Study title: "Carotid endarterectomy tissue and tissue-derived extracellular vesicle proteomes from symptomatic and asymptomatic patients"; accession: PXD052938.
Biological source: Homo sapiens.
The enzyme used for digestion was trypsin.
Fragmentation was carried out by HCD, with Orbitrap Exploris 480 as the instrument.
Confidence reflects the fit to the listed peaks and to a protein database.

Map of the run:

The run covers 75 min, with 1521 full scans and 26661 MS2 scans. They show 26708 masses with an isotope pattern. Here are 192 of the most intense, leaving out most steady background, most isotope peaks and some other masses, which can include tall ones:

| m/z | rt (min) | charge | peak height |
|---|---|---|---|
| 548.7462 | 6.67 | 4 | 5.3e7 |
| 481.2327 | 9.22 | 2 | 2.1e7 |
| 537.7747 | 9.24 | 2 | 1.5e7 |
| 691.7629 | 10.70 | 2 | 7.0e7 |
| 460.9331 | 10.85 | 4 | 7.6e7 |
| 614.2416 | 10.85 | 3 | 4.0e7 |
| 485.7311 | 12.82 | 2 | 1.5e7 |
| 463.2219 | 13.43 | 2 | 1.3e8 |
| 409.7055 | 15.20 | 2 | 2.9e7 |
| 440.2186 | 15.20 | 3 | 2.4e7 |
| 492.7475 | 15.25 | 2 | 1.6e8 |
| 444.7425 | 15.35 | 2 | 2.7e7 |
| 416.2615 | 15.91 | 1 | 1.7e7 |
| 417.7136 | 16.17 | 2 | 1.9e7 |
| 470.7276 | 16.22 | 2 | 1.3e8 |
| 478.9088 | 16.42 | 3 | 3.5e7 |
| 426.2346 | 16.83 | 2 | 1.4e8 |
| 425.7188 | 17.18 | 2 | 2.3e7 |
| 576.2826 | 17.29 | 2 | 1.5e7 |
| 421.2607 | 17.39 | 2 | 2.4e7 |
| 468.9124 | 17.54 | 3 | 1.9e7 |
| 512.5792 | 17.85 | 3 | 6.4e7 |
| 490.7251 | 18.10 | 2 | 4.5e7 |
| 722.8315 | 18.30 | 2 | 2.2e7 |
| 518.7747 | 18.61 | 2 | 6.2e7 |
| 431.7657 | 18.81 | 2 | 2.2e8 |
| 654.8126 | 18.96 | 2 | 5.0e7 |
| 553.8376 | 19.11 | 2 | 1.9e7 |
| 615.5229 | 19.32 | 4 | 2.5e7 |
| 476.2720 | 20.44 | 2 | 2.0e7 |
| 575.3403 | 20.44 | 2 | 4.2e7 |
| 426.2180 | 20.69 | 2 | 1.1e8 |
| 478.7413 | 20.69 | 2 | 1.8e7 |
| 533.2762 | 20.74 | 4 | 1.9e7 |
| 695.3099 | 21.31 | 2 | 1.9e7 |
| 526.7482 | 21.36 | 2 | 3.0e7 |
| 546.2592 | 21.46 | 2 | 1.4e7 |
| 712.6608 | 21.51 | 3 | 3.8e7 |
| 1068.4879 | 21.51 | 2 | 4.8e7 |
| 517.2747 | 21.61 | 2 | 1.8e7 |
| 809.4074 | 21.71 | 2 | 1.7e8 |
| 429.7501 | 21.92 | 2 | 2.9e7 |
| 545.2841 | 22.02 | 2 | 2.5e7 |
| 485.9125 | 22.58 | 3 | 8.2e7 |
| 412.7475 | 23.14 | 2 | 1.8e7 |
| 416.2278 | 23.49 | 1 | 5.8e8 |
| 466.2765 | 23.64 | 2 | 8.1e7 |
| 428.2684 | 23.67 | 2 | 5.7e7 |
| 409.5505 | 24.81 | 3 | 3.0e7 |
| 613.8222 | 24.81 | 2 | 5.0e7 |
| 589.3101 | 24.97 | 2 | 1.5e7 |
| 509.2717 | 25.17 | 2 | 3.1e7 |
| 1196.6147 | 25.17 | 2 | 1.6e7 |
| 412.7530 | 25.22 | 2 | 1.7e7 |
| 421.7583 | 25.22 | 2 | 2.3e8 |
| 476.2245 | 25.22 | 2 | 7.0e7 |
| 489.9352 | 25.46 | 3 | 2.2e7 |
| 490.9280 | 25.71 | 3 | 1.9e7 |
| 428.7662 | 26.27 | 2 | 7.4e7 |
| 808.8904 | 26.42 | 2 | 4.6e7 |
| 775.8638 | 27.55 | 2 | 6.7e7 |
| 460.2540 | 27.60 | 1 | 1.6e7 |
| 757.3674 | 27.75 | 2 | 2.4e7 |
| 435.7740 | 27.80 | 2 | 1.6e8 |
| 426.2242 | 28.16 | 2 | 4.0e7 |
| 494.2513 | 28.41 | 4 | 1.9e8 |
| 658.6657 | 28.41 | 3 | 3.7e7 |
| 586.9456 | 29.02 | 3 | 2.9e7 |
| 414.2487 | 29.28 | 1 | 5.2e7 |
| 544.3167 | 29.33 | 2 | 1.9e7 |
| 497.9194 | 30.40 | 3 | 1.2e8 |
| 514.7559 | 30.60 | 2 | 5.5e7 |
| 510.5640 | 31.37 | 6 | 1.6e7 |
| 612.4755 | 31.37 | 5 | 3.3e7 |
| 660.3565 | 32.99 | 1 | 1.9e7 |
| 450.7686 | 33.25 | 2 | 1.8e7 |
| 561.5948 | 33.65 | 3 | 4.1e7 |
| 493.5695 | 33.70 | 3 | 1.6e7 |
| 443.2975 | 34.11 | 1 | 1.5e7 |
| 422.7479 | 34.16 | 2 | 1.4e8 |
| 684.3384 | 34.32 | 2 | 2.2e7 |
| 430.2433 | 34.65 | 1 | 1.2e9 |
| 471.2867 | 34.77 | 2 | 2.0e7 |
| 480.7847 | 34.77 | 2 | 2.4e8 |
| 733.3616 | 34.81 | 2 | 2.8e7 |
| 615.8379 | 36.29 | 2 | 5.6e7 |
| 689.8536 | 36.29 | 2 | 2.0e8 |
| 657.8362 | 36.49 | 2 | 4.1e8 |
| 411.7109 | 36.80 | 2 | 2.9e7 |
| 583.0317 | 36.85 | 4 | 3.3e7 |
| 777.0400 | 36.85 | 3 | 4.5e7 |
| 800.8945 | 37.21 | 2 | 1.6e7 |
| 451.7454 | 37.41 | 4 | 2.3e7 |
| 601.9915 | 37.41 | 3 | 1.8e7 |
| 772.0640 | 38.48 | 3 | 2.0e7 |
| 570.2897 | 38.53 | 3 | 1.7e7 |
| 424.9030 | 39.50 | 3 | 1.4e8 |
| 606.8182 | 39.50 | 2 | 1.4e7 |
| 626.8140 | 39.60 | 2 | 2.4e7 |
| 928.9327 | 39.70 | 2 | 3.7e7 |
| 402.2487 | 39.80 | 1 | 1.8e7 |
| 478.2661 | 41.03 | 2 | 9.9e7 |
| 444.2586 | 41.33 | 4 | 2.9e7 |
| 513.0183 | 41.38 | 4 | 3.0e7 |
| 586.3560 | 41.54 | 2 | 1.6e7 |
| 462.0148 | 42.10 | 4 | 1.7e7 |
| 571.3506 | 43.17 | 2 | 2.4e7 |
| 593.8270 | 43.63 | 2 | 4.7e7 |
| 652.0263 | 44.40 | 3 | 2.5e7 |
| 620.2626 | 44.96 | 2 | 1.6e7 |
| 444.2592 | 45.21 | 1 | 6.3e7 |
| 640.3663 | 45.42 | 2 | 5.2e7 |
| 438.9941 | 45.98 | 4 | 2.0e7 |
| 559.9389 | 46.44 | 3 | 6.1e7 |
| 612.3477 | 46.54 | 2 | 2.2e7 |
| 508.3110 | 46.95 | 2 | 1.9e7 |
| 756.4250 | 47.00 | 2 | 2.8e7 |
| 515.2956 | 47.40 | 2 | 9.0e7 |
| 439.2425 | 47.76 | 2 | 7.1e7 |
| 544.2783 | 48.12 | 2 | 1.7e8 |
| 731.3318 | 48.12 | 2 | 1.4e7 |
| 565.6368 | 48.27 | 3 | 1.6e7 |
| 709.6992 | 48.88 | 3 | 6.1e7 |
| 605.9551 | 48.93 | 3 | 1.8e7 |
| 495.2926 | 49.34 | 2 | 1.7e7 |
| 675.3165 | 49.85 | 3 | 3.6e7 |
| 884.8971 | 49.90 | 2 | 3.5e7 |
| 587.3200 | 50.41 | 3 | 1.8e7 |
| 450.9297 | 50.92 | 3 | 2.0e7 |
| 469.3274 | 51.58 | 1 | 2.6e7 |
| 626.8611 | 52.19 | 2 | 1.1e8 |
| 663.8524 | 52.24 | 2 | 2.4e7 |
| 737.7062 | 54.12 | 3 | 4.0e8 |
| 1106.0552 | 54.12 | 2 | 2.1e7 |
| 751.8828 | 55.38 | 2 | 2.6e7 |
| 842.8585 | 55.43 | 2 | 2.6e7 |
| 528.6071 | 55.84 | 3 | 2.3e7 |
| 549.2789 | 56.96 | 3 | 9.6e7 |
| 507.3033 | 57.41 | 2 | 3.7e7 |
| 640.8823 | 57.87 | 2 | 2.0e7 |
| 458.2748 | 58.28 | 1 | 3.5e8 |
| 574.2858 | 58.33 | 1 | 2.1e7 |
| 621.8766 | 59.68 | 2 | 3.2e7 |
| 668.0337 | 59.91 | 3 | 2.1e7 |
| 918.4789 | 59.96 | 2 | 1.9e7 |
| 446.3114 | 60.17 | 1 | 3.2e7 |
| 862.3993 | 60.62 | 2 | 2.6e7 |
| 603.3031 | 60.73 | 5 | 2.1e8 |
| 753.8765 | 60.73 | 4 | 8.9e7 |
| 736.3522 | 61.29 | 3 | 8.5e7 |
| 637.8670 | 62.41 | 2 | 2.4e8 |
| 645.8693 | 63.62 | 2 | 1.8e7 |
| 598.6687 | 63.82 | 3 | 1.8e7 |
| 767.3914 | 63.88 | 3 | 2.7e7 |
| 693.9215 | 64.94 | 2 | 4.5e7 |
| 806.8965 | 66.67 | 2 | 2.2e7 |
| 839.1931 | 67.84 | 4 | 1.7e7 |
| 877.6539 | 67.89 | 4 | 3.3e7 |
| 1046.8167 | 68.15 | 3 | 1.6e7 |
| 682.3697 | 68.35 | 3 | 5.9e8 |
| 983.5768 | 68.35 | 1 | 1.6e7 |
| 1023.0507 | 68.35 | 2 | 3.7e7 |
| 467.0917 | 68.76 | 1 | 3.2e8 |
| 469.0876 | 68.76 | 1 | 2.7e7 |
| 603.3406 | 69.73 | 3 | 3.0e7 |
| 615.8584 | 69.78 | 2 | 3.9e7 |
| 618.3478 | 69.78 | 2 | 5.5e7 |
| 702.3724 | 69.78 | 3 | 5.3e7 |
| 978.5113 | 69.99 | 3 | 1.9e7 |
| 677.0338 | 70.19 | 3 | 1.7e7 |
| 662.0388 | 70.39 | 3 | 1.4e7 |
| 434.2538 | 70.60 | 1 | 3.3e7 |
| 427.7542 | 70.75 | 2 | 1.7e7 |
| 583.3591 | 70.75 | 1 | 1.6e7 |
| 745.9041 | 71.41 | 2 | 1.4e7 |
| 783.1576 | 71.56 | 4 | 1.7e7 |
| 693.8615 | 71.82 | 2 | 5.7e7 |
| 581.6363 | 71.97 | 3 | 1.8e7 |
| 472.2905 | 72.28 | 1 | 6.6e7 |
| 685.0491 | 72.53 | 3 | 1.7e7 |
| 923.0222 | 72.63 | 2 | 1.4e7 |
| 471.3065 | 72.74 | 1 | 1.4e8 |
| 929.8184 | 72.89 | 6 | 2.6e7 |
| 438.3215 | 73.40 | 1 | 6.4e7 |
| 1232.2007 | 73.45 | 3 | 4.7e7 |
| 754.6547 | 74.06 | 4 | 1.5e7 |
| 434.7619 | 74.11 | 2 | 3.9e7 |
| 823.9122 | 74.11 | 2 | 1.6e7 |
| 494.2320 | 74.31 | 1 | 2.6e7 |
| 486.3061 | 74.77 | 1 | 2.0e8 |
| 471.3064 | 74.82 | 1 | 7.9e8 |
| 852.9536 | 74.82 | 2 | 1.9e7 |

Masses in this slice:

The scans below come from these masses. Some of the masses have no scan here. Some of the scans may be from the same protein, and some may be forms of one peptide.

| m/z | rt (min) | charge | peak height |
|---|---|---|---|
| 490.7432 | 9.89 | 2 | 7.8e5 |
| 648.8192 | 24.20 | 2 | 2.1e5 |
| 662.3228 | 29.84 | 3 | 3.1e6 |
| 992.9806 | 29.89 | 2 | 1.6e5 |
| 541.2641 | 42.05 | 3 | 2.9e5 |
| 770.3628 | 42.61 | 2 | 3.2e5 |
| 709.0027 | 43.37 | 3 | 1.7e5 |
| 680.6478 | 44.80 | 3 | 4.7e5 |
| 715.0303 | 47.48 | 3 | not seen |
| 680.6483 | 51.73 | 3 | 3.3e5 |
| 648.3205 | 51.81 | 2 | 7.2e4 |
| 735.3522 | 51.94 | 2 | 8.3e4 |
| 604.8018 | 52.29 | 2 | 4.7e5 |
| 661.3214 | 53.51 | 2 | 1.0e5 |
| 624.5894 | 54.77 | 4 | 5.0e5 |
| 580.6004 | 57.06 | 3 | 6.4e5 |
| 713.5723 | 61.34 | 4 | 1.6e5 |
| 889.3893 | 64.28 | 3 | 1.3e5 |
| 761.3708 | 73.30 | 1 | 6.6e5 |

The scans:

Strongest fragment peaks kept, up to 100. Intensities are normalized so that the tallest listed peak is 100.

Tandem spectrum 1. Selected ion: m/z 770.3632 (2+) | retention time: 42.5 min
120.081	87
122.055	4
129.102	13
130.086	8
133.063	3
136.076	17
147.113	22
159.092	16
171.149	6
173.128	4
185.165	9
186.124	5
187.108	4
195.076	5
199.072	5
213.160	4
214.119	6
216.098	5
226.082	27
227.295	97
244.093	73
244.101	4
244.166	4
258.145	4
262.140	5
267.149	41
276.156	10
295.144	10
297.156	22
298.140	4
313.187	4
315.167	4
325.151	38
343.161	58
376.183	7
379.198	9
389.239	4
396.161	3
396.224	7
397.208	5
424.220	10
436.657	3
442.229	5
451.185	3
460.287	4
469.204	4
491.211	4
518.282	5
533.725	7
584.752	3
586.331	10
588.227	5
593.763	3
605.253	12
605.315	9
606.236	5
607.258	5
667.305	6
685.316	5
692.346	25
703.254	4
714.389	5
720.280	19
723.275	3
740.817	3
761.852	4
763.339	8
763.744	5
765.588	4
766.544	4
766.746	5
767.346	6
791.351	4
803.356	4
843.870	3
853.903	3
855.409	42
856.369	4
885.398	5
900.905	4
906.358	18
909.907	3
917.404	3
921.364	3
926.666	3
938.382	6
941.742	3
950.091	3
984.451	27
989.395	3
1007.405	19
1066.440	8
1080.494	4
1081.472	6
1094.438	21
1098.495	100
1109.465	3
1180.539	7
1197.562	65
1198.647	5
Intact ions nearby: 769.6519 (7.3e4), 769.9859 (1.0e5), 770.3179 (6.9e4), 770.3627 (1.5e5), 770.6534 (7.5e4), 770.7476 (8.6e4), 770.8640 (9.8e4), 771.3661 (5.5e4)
Fragment matches: y(1) 147.11 | y(2) 276.16 | y(3) 389.24 | y(4) 518.28 | y(5) 605.32 | y(6) 692.35 | y(7) 855.41 | y(8) 984.45 | y(9) 1098.50 | y(10) 1197.56 | b(2) 244.09 | b(3) 343.16 | b(4) 442.23 | b(6) 685.32 | y(1)-H2O 129.10 | y(1)-NH3 130.09 | y(2)-H2O 258.15 | y(9)-H2O 1080.49 | y(9)-NH3 1081.47 | y(10)-NH3 1180.54 | b(2)-H2O 226.08 | b(3)-H2O 325.15 | b(4)-H2O 424.22 | b(6)-H2O 667.31 | b(8)-H2O 917.40 | a(2) 216.10 | a(3) 315.17 | parent-NH3^2 761.85 | NV-CO internal 186.12 | NV internal 214.12 | NVV internal 313.19 | imm(Y) 136.08
Proposed sequence: ENVVNEYSSELEK
ID confidence: 99%

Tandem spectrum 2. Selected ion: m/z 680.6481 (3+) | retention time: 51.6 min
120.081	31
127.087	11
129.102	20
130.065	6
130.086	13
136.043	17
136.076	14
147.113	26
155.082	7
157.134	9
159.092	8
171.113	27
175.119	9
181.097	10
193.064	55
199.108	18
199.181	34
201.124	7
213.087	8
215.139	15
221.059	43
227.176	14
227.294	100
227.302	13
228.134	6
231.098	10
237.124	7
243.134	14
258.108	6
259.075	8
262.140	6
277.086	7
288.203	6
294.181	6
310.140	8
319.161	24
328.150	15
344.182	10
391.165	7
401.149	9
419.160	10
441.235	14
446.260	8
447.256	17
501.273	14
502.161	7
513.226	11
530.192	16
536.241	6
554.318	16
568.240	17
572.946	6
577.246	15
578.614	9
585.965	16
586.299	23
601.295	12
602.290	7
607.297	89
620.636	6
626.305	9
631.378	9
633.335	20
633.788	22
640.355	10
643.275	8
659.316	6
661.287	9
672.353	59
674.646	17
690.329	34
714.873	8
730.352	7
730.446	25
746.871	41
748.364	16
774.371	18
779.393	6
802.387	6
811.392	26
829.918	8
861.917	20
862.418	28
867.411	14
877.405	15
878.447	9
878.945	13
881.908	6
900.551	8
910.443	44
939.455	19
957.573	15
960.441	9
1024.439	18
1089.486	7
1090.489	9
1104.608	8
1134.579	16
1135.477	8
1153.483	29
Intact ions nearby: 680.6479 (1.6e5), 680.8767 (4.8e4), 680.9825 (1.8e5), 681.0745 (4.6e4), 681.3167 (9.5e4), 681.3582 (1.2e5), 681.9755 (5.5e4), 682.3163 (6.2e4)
Fragment matches: y(1) 147.11 | y(2) 262.14 | y(3) 319.16 | y(4) 447.26 | y(5) 633.34 | y(6) 748.36 | y(7) 877.41 | y(8) 1024.44 | y(9) 1153.48 | y(9)^2 577.25 | y(10)^2 633.79 | y(11)^2 690.33 | y(12)^2 746.87 | y(13)^2 811.39 | y(14)^2 861.92 | y(15)^2 910.44 | y(15)^3 607.30 | y(16)^3 626.31 | b(2) 221.06 | b(4) 419.16 | b(6) 661.29 | b(7) 774.37 | y(1)-H2O 129.10 | y(1)-NH3 130.09 | y(6)-H2O 730.35 | y(8)-CH4SO 960.44 | y(9)-CH4SO 1089.49 | y(9)-H2O 1135.48 | y(9)-H2O^2 568.24 | y(12)-CH4SO^2 714.87 | y(13)-CH4SO^2 779.39 | y(13)-H2O^2 802.39 | y(14)-CH4SO^2 829.92 | y(15)-CH4SO^2 878.45 | b(4)-H2O 401.15 | b(5)-H2O 530.19 | b(6)-H2O 643.28 | a(1) 136.04 | a(2) 193.06 | a(4) 391.17 | parent-CH4SO^3 659.32 | parent-H2O^3 674.65 | PTE-H2O internal 310.14 | PTE internal 328.15 | TEL internal 344.18 | PTEL internal 441.24 | PTELL internal 554.32 | imm(W) 159.09 | y(14)^2 isotope 862.42 | y(15)-CH4SO^2 isotope 878.95 | y(9)-CH4SO isotope 1090.49
Proposed sequence: M[+31.9898]GPTELLIEM[+15.9949]EDWKGDK
ID confidence: 90%

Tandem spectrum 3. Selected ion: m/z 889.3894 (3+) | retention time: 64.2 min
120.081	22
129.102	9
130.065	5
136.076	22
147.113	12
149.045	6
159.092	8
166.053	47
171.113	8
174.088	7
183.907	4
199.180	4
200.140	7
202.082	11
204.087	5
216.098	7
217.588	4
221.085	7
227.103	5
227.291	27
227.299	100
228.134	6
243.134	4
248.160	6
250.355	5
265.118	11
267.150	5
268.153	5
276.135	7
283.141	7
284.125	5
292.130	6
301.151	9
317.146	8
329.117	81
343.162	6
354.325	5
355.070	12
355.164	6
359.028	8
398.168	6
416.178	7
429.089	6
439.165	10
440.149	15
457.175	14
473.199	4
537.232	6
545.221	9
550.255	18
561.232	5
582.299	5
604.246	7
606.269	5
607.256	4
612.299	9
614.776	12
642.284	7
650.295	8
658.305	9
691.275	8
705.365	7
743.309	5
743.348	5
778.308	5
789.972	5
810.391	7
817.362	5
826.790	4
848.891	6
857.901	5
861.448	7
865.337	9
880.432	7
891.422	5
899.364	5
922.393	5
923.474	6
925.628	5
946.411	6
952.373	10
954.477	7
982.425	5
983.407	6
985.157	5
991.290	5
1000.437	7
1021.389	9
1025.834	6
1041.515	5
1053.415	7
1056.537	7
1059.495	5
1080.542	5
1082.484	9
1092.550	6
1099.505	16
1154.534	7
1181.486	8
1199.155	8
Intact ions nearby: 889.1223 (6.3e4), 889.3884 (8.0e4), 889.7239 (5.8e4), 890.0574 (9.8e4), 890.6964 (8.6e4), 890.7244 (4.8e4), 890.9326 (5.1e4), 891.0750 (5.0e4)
Fragment matches: y(1) 166.05 | y(2) 329.12 | y(3) 457.18 | y(4) 604.25 | y(5) 691.28 | y(6) 778.31 | y(7) 865.34 | y(8) 952.37 | y(9) 1053.42 | y(10) 1181.49 | b(2) 202.08 | b(3) 301.15 | b(4) 416.18 | b(5) 545.22 | b(6) 658.31 | b(9) 1000.44 | b(10) 1099.51 | y(2)-CH4SO 265.12 | y(3)-H2O 439.17 | y(3)-NH3 440.15 | b(3)-H2O 283.14 | b(3)-NH3 284.13 | b(4)-H2O 398.17 | b(9)-H2O 982.43 | b(9)-NH3 983.41 | b(10)-NH3 1082.48 | a(2) 174.09 | SQT internal 317.15 | NVE internal 343.16 | imm(F) 120.08 | imm(Y) 136.08
Proposed sequence: NSVDELNNNVEAVSQTSSSSFQYM[+15.9949]
ID confidence: 99%

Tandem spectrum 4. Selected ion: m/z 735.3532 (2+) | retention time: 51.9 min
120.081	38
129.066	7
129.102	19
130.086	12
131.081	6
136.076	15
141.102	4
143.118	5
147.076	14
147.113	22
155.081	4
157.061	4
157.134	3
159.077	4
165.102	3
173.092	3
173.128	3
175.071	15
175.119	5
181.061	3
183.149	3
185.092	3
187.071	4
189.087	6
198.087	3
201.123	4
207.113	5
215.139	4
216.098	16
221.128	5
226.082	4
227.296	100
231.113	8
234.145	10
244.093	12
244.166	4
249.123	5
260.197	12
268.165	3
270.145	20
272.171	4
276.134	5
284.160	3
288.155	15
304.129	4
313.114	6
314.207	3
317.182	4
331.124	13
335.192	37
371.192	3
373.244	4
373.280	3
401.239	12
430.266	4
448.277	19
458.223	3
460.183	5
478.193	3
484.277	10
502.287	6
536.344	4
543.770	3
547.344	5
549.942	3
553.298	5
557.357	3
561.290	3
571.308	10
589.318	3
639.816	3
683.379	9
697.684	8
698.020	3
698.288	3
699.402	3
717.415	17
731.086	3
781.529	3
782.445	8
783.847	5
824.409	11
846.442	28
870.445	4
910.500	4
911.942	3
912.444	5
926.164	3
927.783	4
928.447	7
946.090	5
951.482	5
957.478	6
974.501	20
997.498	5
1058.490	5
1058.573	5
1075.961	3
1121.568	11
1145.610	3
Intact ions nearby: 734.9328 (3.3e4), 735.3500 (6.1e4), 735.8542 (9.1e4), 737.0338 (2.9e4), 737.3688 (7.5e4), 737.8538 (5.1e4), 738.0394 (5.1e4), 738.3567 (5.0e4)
Fragment matches: y(1) 147.11 | y(2) 260.20 | y(3) 373.28 | y(4) 536.34 | y(5) 683.38 | y(6) 846.44 | y(7) 974.50 | y(8) 1121.57 | y(8)^2 561.29 | b(2) 175.07 | y(1)-H2O 129.10 | y(1)-NH3 130.09 | y(6)-CH4SO 782.45 | y(7)-CH4SO 910.50 | y(7)-NH3 957.48 | b(2)-H2O 157.06 | b(3)-H2O 244.09 | b(4)-H2O 331.12 | b(5)-H2O 478.19 | a(2) 147.08 | imm(F) 120.08 | imm(Y) 136.08
Proposed sequence: SSSSFQYM[+15.9949]YLLK
ID confidence: 99%

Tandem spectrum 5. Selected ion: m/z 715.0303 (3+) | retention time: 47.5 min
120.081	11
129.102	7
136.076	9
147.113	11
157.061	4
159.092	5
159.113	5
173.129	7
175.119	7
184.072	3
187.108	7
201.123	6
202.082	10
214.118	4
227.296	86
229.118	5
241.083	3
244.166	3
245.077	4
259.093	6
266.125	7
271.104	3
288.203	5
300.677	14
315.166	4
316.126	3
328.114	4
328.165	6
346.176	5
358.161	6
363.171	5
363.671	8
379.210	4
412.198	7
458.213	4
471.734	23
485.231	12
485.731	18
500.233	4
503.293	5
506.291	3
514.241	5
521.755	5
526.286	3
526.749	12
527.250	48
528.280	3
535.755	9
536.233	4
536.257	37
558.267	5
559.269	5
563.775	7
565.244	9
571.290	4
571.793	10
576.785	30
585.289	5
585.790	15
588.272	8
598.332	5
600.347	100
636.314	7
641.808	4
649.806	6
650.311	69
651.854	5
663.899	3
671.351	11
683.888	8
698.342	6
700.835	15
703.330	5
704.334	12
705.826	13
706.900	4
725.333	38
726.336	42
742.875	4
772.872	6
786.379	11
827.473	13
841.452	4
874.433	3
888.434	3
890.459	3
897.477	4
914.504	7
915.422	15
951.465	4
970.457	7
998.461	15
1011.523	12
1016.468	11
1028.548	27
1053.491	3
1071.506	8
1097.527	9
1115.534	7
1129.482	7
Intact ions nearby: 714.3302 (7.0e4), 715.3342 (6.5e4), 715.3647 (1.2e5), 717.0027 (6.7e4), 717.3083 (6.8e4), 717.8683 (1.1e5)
Fragment matches: none made
Proposed sequence: no peptide assigned

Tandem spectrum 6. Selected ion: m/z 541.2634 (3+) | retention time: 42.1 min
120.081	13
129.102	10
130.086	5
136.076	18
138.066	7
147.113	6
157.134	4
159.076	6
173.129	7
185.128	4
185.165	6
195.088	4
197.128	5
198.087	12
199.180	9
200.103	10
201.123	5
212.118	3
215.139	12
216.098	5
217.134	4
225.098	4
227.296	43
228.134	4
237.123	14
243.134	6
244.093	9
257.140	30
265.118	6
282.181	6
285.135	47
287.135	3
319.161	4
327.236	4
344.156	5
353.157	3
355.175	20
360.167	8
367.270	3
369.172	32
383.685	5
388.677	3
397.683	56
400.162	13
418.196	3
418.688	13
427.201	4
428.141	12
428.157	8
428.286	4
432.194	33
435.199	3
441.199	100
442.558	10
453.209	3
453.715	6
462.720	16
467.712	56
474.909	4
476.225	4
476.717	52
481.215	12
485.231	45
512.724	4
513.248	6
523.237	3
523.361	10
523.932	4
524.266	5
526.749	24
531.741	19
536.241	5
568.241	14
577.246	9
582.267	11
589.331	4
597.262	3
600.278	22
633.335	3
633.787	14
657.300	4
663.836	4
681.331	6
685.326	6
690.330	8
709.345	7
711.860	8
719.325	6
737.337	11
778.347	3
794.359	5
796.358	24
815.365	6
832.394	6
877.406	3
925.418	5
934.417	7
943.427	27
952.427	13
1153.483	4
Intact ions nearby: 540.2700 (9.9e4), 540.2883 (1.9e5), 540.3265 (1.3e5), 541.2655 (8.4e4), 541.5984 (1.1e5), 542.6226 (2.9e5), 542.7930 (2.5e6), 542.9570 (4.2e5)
Against scan 2, the neutral mass is about 418.15 Da lighter. Recurring here: scan 2's y(1), y(3), y(5), y(7), y(9), y(9)^2, y(10)^2 and y(11)^2. Shifted by that mass: scan 2's b(6) to 243.13 (b(2) here).
Fragment matches: y(1) 147.11 | y(3) 319.16 | y(5) 633.34 | y(7) 877.41 | y(8)^2 512.72 | y(9) 1153.48 | y(9)^2 577.25 | y(10)^2 633.79 | y(11)^2 690.33 | b(2) 243.13 | y(1)-H2O 129.10 | y(1)-NH3 130.09 | y(9)-H2O^2 568.24 | y(11)-H2O^2 681.33 | a(2) 215.14
Proposed sequence: ELLIEM[+15.9949]EDWKGDK
ID confidence: 85%

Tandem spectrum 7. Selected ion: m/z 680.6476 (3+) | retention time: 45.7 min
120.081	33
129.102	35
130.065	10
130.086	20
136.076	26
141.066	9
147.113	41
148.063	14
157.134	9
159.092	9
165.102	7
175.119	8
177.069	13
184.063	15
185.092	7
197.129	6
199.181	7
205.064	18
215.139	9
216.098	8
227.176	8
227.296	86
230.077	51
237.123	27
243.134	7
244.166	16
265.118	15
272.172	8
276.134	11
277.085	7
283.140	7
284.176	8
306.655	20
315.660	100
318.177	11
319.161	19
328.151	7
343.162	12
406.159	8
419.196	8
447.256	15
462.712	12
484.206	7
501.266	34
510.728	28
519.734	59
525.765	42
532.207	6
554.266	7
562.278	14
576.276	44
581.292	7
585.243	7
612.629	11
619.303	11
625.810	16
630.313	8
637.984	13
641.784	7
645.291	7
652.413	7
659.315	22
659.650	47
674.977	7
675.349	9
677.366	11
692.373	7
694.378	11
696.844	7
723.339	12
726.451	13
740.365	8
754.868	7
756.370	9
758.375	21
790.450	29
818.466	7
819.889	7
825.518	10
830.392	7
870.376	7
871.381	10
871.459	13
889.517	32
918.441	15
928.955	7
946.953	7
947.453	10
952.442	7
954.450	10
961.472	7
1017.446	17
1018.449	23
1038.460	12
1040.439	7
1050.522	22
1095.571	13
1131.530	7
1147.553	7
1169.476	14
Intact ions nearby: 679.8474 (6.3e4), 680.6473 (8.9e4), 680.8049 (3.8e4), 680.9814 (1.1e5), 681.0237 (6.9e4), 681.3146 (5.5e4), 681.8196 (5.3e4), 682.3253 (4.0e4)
Same precursor as scan 2, but 6 min earlier. A modification may sit on another residue here, which would move the fragments between the two sites. Shared peaks include that scan's y(1), y(3) and y(4).
Fragment matches: y(1) 147.11 | y(3) 319.16 | y(4) 447.26 | y(8) 1040.44 | y(9) 1169.48 | y(9)^2 585.24 | y(10)^2 641.78 | y(12)^2 754.87 | y(15)^2 918.44 | y(15)^3 612.63 | y(16)^2 946.95 | b(2) 205.06 | b(5) 532.21 | b(6) 645.29 | b(7) 758.38 | b(8) 871.46 | y(1)-H2O 129.10 | y(1)-NH3 130.09 | b(2)-CH4SO 141.07 | b(6)-CH4SO 581.29 | b(7)-CH4SO 694.38 | b(7)-H2O 740.37 | a(2) 177.07 | parent-CH4SO^3 659.32 | parent-NH3^3 674.98 | imm(W) 159.09 | parent-CH4SO^3 isotope 659.65 | y(16)^2 isotope 947.45
Proposed sequence: M[+15.9949]GPTELLIEM[+31.9898]EDWKGDK
ID confidence: 75%
Lower-ranked matches: M[+15.9949]GPTELLIEMEDW[+31.9898]KGDK, probability 15%
Localization is not certain.

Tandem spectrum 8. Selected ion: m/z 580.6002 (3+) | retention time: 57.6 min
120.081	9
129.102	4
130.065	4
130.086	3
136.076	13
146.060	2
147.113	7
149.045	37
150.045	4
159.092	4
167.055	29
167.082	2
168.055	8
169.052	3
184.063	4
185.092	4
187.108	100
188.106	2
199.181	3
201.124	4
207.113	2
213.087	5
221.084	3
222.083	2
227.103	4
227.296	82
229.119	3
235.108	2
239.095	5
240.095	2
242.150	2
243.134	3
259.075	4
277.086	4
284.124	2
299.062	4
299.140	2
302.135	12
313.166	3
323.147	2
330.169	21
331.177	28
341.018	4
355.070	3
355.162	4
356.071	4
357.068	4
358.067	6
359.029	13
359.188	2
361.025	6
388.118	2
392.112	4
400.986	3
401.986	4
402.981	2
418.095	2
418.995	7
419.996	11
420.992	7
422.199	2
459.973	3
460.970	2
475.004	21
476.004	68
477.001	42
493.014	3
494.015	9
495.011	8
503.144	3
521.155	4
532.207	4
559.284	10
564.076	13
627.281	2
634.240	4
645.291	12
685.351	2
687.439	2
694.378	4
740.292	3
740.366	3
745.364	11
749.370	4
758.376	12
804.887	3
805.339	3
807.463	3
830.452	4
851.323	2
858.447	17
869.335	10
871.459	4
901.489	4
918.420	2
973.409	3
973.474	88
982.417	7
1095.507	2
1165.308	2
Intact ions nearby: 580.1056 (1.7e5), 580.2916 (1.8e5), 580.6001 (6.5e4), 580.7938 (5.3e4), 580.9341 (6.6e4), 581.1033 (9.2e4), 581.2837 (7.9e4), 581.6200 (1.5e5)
Fragment matches: y(1) 147.11 | y(5) 740.29 | y(6) 869.34 | y(7) 982.42 | y(8) 1095.51 | b(5) 532.21 | b(6) 645.29 | b(7) 758.38 | b(8) 871.46 | y(1)-H2O 129.10 | y(1)-NH3 130.09 | y(6)-H2O 851.32 | b(6)-H2O 627.28 | b(7)-CH4SO 694.38 | b(7)-H2O 740.37 | b(8)-CH4SO 807.46 | imm(W) 159.09
Proposed sequence: M[+15.9949]GPTELLIEM[+31.9898]EDWK
ID confidence: 25%
Lower-ranked matches: MGP[+15.9949]TELLIEMEDW[+31.9898]K, probability 10%
Localization is not certain.

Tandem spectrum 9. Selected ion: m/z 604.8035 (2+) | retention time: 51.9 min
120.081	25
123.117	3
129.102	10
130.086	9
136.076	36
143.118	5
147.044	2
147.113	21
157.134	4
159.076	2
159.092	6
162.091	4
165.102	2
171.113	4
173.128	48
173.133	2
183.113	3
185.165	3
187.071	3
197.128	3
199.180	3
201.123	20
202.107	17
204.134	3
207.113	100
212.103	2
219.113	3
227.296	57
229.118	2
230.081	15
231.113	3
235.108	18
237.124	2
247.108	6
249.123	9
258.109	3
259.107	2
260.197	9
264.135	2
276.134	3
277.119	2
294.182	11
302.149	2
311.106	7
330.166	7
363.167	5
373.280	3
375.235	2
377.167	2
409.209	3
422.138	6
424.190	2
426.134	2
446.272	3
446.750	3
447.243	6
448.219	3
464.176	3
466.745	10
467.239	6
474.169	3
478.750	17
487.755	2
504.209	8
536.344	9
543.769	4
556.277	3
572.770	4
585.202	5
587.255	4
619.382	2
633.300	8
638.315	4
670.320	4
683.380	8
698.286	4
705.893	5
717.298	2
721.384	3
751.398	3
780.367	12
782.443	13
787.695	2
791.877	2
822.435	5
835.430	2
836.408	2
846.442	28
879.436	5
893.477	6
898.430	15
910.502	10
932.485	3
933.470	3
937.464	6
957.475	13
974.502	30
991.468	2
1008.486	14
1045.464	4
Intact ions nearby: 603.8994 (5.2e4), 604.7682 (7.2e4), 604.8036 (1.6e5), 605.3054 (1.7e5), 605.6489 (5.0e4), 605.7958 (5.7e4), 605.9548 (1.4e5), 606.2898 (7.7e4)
Compared with scan 4, the neutral mass is about 261.10 Da lighter. Recurring here: scan 4's y(1), y(2), y(3), y(4), y(5), y(6) and y(7).
Fragment matches: y(1) 147.11 | y(2) 260.20 | y(3) 373.28 | y(4) 536.34 | y(5) 683.38 | y(6) 846.44 | y(7) 974.50 | y(7)^2 487.76 | b(2) 235.11 | b(3) 363.17 | y(1)-H2O 129.10 | y(1)-NH3 130.09 | y(5)-CH4SO 619.38 | y(6)-CH4SO 782.44 | y(7)-CH4SO 910.50 | y(7)-NH3 957.48 | b(8)-NH3 1045.46 | a(2) 207.11 | M[+15.9949]YL internal 424.19 | YM[+15.9949]Y internal 474.17 | YM[+15.9949]YL internal 587.26 | imm(F) 120.08 | imm(Y) 136.08
Proposed sequence: SFQYM[+15.9949]YLLK
ID confidence: 99%

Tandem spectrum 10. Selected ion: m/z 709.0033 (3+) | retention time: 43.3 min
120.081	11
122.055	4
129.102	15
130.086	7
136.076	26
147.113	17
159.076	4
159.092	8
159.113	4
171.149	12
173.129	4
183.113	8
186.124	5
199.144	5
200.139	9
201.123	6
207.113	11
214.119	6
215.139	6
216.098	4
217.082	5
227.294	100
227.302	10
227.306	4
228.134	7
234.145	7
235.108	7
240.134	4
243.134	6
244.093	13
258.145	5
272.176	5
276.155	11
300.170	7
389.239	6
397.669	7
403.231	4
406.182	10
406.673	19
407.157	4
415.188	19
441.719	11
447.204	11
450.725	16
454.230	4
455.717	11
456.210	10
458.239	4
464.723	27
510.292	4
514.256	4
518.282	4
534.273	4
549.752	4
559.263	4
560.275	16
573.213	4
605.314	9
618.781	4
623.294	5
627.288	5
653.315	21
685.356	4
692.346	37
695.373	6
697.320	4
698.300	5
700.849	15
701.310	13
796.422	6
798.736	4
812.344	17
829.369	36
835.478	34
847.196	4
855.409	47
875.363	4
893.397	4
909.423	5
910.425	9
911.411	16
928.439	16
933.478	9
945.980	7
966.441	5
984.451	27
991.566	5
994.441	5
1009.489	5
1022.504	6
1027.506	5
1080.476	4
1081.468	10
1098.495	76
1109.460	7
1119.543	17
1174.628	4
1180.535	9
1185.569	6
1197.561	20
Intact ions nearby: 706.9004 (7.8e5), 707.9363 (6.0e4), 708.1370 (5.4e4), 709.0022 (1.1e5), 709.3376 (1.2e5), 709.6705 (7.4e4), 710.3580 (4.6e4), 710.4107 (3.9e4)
Relative to scan 1, this peptide measures about 585.28 Da heavier. Shared peaks include that scan's y(3), y(4), y(5), y(6), y(7), y(8), y(9) and y(10). Moved by the same mass: that scan's b(2) to 829.37 (b(7) here), b(3) to 928.44 (b(8) here), b(4) to 1027.51 (b(9) here).
Fragment matches: y(1) 147.11 | y(2) 276.16 | y(3) 389.24 | y(4) 518.28 | y(5) 605.31 | y(6) 692.35 | y(7) 855.41 | y(8) 984.45 | y(9) 1098.50 | y(9)^2 549.75 | y(10) 1197.56 | b(2) 228.13 | b(7) 829.37 | b(7)^2 415.19 | b(8) 928.44 | b(8)^2 464.72 | b(9) 1027.51 | b(9)^2 514.26 | y(1)-H2O 129.10 | y(1)-NH3 130.09 | y(2)-H2O 258.15 | y(8)-H2O 966.44 | y(9)-H2O 1080.48 | y(9)-NH3 1081.47 | y(10)-NH3 1180.54 | b(4)-NH3 454.23 | b(6)-H2O 697.32 | b(6)-NH3 698.30 | b(7)-NH3 812.34 | b(7)-H2O^2 406.18 | b(7)-NH3^2 406.67 | b(8)-H2O 910.43 | b(8)-NH3 911.41 | b(8)-H2O^2 455.72 | b(8)-NH3^2 456.21 | b(9)-H2O 1009.49 | b(11)-NH3^2 627.29 | a(2) 200.14 | VV-CO internal 171.15 | NV-CO internal 186.12 | VV internal 199.14 | NV internal 214.12 | EL-CO internal 215.14 | EN-CO internal 216.10 | SE internal 217.08 | EL internal 243.13 | EN internal 244.09 | NEY internal 407.16 | imm(Y) 136.08
Proposed sequence: QVKDN[+0.9840]ENVVNEYSSELEK
ID confidence: 80%
Lower-ranked matches: QVKDNEN[+0.9840]VVNEYSSELEK, probability 10%
Localization is not certain.

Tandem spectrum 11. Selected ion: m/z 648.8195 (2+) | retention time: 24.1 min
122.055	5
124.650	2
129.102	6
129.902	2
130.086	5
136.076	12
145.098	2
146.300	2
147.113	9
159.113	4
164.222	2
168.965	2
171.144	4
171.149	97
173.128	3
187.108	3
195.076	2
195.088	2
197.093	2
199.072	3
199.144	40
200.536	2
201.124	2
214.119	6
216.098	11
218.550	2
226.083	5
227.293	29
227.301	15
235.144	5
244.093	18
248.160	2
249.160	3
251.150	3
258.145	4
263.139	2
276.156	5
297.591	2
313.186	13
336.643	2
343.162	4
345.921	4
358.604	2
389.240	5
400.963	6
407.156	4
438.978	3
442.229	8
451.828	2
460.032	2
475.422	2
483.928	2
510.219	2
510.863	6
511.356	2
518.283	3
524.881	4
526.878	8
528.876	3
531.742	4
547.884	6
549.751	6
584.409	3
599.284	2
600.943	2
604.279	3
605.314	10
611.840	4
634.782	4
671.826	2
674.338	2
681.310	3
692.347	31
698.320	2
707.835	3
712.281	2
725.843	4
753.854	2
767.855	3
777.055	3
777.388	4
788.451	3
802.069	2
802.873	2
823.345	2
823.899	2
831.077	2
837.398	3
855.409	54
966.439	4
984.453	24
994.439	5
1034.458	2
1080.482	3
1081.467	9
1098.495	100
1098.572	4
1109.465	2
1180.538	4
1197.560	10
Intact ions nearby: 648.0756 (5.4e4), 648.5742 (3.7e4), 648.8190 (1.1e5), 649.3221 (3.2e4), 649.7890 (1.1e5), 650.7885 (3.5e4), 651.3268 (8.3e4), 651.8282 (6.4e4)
Compared with scan 1, the neutral mass is about 243.09 Da lighter. Recurring here: that scan's y(3), y(4), y(5), y(6), y(7), y(8), y(9) and y(10). Shifted by that mass: that scan's b(4) to 199.14 (b(2) here), b(6) to 442.23 (b(4) here).
Fragment matches: y(1) 147.11 | y(2) 276.16 | y(3) 389.24 | y(4) 518.28 | y(5) 605.31 | y(6) 692.35 | y(7) 855.41 | y(8) 984.45 | y(9) 1098.50 | y(9)^2 549.75 | y(10) 1197.56 | y(10)^2 599.28 | b(2) 199.14 | b(3) 313.19 | b(4) 442.23 | y(1)-H2O 129.10 | y(1)-NH3 130.09 | y(2)-H2O 258.15 | y(6)-H2O 674.34 | y(7)-H2O 837.40 | y(8)-H2O 966.44 | y(9)-H2O 1080.48 | y(9)-NH3 1081.47 | y(10)-NH3 1180.54 | a(2) 171.15 | VN internal 214.12 | NE-CO internal 216.10 | NE-H2O internal 226.08 | NE internal 244.09 | VNE internal 343.16 | NEY internal 407.16 | imm(Y) 136.08
Proposed sequence: VVNEYSSELEK
ID confidence: 99%

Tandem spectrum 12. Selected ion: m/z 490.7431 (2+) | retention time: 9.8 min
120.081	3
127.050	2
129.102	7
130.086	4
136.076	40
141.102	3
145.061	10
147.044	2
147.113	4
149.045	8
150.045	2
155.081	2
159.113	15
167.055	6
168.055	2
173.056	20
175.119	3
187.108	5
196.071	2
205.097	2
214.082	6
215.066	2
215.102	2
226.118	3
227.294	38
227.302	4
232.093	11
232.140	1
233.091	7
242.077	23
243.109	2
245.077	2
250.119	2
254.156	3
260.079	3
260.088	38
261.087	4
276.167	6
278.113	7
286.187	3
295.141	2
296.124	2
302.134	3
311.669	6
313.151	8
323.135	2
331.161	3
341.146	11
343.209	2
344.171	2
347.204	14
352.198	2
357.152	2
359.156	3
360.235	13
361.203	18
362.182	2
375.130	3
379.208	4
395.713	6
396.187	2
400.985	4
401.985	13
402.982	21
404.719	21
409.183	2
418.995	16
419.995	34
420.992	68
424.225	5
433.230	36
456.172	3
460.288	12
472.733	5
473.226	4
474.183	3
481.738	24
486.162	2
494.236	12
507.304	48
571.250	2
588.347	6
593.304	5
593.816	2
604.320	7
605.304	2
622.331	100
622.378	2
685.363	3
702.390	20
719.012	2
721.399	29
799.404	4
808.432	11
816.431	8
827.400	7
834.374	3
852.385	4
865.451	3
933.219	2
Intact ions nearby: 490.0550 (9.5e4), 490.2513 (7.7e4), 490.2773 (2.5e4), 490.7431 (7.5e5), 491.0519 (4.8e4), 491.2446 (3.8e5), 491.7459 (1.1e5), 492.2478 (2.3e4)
Fragment matches: y(1) 147.11 | y(3) 360.24 | y(4) 507.30 | y(4)^2 254.16 | y(5) 622.33 | y(5)^2 311.67 | y(6) 721.40 | y(6)^2 361.20 | y(7) 808.43 | y(7)^2 404.72 | y(8) 865.45 | y(8)^2 433.23 | b(2) 173.06 | b(3) 260.09 | b(4) 359.16 | b(5) 474.18 | b(8) 834.37 | y(1)-H2O 129.10 | y(1)-NH3 130.09 | y(2)-NH3 286.19 | y(3)-NH3 343.21 | y(5)-H2O 604.32 | y(5)-NH3 605.30 | y(6)-H2O^2 352.20 | y(7)-H2O^2 395.71 | y(8)-H2O^2 424.23 | b(3)-H2O 242.08 | b(4)-H2O 341.15 | b(5)-H2O 456.17 | a(2) 145.06 | a(3) 232.09 | a(4) 331.16 | parent-H2O^2 481.74 | SV-CO internal 159.11 | SV internal 187.11 | FG internal 205.10 | VD internal 215.10 | SVD internal 302.13 | imm(F) 120.08
Proposed sequence: DGSVDFGRK
ID confidence: 99%

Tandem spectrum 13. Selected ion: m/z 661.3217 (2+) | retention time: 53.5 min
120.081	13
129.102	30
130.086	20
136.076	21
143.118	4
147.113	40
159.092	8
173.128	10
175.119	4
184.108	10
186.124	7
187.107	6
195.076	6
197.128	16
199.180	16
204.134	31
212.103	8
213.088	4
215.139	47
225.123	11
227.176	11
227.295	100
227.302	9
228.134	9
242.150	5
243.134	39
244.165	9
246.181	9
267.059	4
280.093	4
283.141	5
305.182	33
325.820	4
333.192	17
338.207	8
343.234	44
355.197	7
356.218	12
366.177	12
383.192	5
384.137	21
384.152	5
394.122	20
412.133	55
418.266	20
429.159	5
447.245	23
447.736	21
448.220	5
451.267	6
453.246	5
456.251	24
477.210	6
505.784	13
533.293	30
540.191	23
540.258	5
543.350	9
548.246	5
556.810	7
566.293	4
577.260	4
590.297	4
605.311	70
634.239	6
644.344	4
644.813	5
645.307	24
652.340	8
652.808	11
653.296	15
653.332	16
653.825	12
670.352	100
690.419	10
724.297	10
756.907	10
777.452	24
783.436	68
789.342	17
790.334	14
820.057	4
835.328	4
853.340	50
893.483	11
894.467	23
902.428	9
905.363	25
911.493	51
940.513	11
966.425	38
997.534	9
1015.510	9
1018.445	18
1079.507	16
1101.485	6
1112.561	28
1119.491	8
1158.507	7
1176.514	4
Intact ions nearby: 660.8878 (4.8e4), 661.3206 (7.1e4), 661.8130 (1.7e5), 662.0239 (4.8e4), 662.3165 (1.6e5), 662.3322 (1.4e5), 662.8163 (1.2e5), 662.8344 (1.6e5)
Against scan 6, this peptide measures about 300.14 Da lighter. Recurring here: scan 6's b(2) and y(1). Shifted by that mass, divided by the ion's charge: that scan's y(5) to 333.19 (y(2) here), y(7) to 577.26 (y(4) here), y(9) to 853.34 (y(6) here), y(11)^2 to 540.26 (y(8)^2 here).
Fragment matches: y(1) 147.11 | y(2) 333.19 | y(3) 448.22 | y(4) 577.26 | y(5) 724.30 | y(6) 853.34 | y(7) 966.43 | y(8) 1079.51 | y(8)^2 540.26 | b(2) 243.13 | b(3) 356.22 | y(1)-H2O 129.10 | y(1)-NH3 130.09 | y(6)-CH4SO 789.34 | y(6)-H2O 835.33 | y(7)-CH4SO 902.43 | y(8)-CH4SO 1015.51 | b(2)-H2O 225.12 | b(3)-H2O 338.21 | a(2) 215.14 | parent-NH3^2 652.81 | imm(W) 159.09
Proposed sequence: ELLIEM[+15.9949]EDWK
ID confidence: 99%

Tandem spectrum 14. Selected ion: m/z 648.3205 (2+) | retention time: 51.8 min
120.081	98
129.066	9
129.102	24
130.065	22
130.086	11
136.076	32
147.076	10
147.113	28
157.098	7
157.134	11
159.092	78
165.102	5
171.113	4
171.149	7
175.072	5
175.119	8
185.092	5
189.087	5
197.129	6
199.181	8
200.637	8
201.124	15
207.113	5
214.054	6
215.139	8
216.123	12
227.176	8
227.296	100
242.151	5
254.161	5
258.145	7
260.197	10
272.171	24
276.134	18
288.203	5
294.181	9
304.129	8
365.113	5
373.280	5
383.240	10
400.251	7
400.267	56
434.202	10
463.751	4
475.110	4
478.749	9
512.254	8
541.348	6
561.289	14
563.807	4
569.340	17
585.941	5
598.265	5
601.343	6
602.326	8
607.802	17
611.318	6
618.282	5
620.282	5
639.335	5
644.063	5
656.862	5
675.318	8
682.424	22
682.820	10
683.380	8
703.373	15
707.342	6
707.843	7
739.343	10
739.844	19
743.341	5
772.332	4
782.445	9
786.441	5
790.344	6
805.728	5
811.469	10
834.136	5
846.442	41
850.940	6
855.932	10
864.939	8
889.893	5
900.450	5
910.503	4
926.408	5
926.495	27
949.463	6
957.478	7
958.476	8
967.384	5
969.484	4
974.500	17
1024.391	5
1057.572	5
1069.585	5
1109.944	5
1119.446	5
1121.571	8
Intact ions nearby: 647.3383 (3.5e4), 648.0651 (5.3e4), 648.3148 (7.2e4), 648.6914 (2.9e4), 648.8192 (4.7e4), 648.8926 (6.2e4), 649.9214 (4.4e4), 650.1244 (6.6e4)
Relative to scan 9, this peptide measures about 87.03 Da heavier. Shared peaks include that scan's y(1), y(2), y(3), y(5), y(6) and y(7).
Fragment matches: y(1) 147.11 | y(2) 260.20 | y(3) 373.28 | y(5) 683.38 | y(6) 846.44 | y(7) 974.50 | y(8) 1121.57 | y(8)^2 561.29 | b(2) 175.07 | y(1)-H2O 129.10 | y(1)-NH3 130.09 | y(6)-CH4SO 782.45 | y(7)-CH4SO 910.50 | y(7)-NH3 957.48 | y(8)-CH4SO 1057.57 | b(3)-H2O 304.13 | a(2) 147.08 | imm(F) 120.08 | imm(Y) 136.08 | y(7)-NH3 isotope 958.48
Proposed sequence: SSFQYM[+15.9949]YLLK
ID confidence: 99%

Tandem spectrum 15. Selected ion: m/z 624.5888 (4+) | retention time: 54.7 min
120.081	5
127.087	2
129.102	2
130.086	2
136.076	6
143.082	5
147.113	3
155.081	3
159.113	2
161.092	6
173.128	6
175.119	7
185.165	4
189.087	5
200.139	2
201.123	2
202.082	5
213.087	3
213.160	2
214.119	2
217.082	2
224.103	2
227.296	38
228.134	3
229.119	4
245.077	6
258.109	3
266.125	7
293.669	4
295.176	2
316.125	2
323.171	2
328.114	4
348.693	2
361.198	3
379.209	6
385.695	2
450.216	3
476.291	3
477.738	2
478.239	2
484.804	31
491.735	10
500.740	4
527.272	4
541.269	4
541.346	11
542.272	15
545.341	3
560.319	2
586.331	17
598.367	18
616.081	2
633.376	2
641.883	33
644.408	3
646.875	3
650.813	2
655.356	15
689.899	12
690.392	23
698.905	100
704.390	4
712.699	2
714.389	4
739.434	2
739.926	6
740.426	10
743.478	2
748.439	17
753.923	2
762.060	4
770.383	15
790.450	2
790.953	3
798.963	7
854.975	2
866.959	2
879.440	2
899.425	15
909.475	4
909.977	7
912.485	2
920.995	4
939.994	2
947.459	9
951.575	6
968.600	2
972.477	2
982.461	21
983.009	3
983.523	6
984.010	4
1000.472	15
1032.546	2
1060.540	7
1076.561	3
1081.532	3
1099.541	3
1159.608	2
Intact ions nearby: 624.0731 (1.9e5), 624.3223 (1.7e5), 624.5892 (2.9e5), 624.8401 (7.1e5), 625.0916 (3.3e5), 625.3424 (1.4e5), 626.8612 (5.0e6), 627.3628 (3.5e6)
Fragment matches: y(1) 175.12 | y(8) 968.60 | y(8)^2 484.80 | y(9)^2 541.35 | y(10)^2 598.37 | y(11)^2 641.88 | y(12)^2 698.91 | y(13)^2 748.44 | y(14)^2 798.96 | y(16)^2 921.00 | b(2) 266.13 | b(3) 379.21 | b(4) 542.27 | b(5) 655.36 | b(6) 770.38 | b(6)^2 385.70 | b(7) 899.43 | b(7)^2 450.22 | b(8) 1000.47 | b(8)^2 500.74 | b(9) 1099.54 | b(11)^2 650.81 | y(8)-NH3 951.58 | y(8)-NH3^2 476.29 | y(11)-NH3^2 633.38 | y(12)-H2O^2 689.90 | y(12)-NH3^2 690.39 | y(13)-H2O^2 739.43 | y(13)-NH3^2 739.93 | y(14)-NH3^2 790.45 | y(15)-NH3^2 854.98 | y(16)-NH3^2 912.49 | b(3)-H2O 361.20 | b(8)-H2O 982.46 | b(8)-H2O^2 491.74 | b(9)-H2O 1081.53 | b(9)-H2O^2 541.27 | a(8) 972.48 | TV-CO internal 173.13 | VL-CO internal 185.17 | NI-CO internal 200.14 | TV internal 201.12 | NS internal 202.08 | VL internal 213.16 | VN internal 214.12 | DE-CO internal 217.08 | NI internal 228.13 | ID internal 229.12 | DE internal 245.08 | NSN internal 316.13 | imm(Y) 136.08 | y(13)-NH3^2 isotope 740.43 | y(14)-NH3^2 isotope 790.95
Proposed sequence: HQLYIDETVNSNIPTNLRVLR
ID confidence: 99%

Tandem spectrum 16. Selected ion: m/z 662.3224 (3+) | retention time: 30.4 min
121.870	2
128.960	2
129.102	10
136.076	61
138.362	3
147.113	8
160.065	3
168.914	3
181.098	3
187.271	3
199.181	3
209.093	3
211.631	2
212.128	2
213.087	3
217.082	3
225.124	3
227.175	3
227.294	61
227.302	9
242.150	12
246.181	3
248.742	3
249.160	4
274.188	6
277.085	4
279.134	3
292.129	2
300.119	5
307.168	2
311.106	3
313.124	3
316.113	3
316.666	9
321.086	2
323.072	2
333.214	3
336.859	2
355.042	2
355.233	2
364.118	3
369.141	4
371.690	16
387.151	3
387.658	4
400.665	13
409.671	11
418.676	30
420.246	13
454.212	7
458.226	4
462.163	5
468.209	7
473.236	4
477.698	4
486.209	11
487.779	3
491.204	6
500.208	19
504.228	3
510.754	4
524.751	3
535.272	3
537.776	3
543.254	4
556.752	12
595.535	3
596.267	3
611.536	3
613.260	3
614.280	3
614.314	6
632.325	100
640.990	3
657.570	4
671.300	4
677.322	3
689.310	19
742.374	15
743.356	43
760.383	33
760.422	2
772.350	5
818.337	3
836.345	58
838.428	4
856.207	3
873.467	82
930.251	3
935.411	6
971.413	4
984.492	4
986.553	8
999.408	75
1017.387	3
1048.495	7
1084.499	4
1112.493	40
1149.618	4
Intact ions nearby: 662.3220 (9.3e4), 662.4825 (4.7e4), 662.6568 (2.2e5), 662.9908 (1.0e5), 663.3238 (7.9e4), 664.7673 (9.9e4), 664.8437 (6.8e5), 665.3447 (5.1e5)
Fragment matches: y(1) 147.11 | y(2) 246.18 | y(3) 333.21 | y(4) 420.25 | y(5) 535.27 | y(6) 632.33 | y(6)^2 316.67 | y(7) 760.38 | y(8) 873.47 | y(9) 986.55 | y(10) 1149.62 | b(5) 473.24 | b(7) 689.31 | b(8) 836.35 | b(8)^2 418.68 | b(9) 999.41 | b(9)^2 500.21 | b(10) 1112.49 | b(10)^2 556.75 | b(12)^2 677.32 | y(1)-H2O 129.10 | y(6)-H2O 614.31 | y(7)-H2O 742.37 | y(7)-NH3 743.36 | y(7)-H2O^2 371.69 | b(7)-H2O 671.30 | b(8)-CH4SO 772.35 | b(8)-H2O 818.34 | b(8)-H2O^2 409.67 | b(9)-CH4SO 935.41 | b(9)-H2O^2 491.20 | b(10)-CH4SO 1048.50 | a(9) 971.41 | a(10) 1084.50 | parent-CH4SO^3 640.99 | LI-CO internal 199.18 | PD internal 213.09 | SE internal 217.08 | LI internal 227.18 | IQ internal 242.15 | EM[+15.9949] internal 277.09 | PDS internal 300.12 | M[+15.9949]Y internal 311.11 | LIQ internal 355.23 | SEM[+15.9949] internal 364.12 | PDSS internal 387.15 | imm(Y) 136.08
Proposed sequence: KGGETSEM[+15.9949]YLIQPDSSVK
ID confidence: 99%

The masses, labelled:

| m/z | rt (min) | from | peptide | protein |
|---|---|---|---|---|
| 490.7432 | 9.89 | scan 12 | DGSVDFGRK | FGB |
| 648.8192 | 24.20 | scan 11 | VVNEYSSELEK | FGB |
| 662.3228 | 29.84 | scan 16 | KGGETSEM[+15.9949]YLIQPDSSVK | FGB |
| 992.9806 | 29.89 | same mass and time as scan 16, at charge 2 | KGGETSEM[+15.9949]YLIQPDSSVK | FGB |
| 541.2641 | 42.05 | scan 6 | ELLIEM[+15.9949]EDWKGDK | FGB |
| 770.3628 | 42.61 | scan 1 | ENVVNEYSSELEK | FGB |
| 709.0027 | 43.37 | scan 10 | QVKDN[+0.9840]ENVVNEYSSELEK (site uncertain) | FGB |
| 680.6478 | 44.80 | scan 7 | M[+15.9949]GPTELLIEM[+31.9898]EDWKGDK (site uncertain) | FGB |
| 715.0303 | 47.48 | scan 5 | no label | - |
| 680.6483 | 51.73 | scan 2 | M[+31.9898]GPTELLIEM[+15.9949]EDWKGDK | FGB |
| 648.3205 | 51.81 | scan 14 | SSFQYM[+15.9949]YLLK | FGB |
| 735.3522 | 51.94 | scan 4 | SSSSFQYM[+15.9949]YLLK | FGB |
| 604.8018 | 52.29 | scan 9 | SFQYM[+15.9949]YLLK | FGB |
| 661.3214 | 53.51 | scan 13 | ELLIEM[+15.9949]EDWK | FGB |
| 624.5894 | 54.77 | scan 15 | HQLYIDETVNSNIPTNLRVLR | FGB |
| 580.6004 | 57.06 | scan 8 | M[+15.9949]GPTELLIEM[+31.9898]EDWK (only a guess) | FGB, if the peptide is right |
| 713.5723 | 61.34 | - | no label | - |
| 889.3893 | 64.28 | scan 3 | NSVDELNNNVEAVSQTSSSSFQYM[+15.9949] | FGB |
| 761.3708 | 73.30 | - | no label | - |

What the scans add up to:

- Scans 1, 2, 3, 4, 6, 7, 9, 10, 11, 12, 13, 14, 15 and 16: 13 peptides of Fibrinogen beta chain (FGB, P02675). These scans cover residues 125-152, 161-199, 247-264, 287-295 and 335-351 of its 491 residues. Scan 8 may belong here too.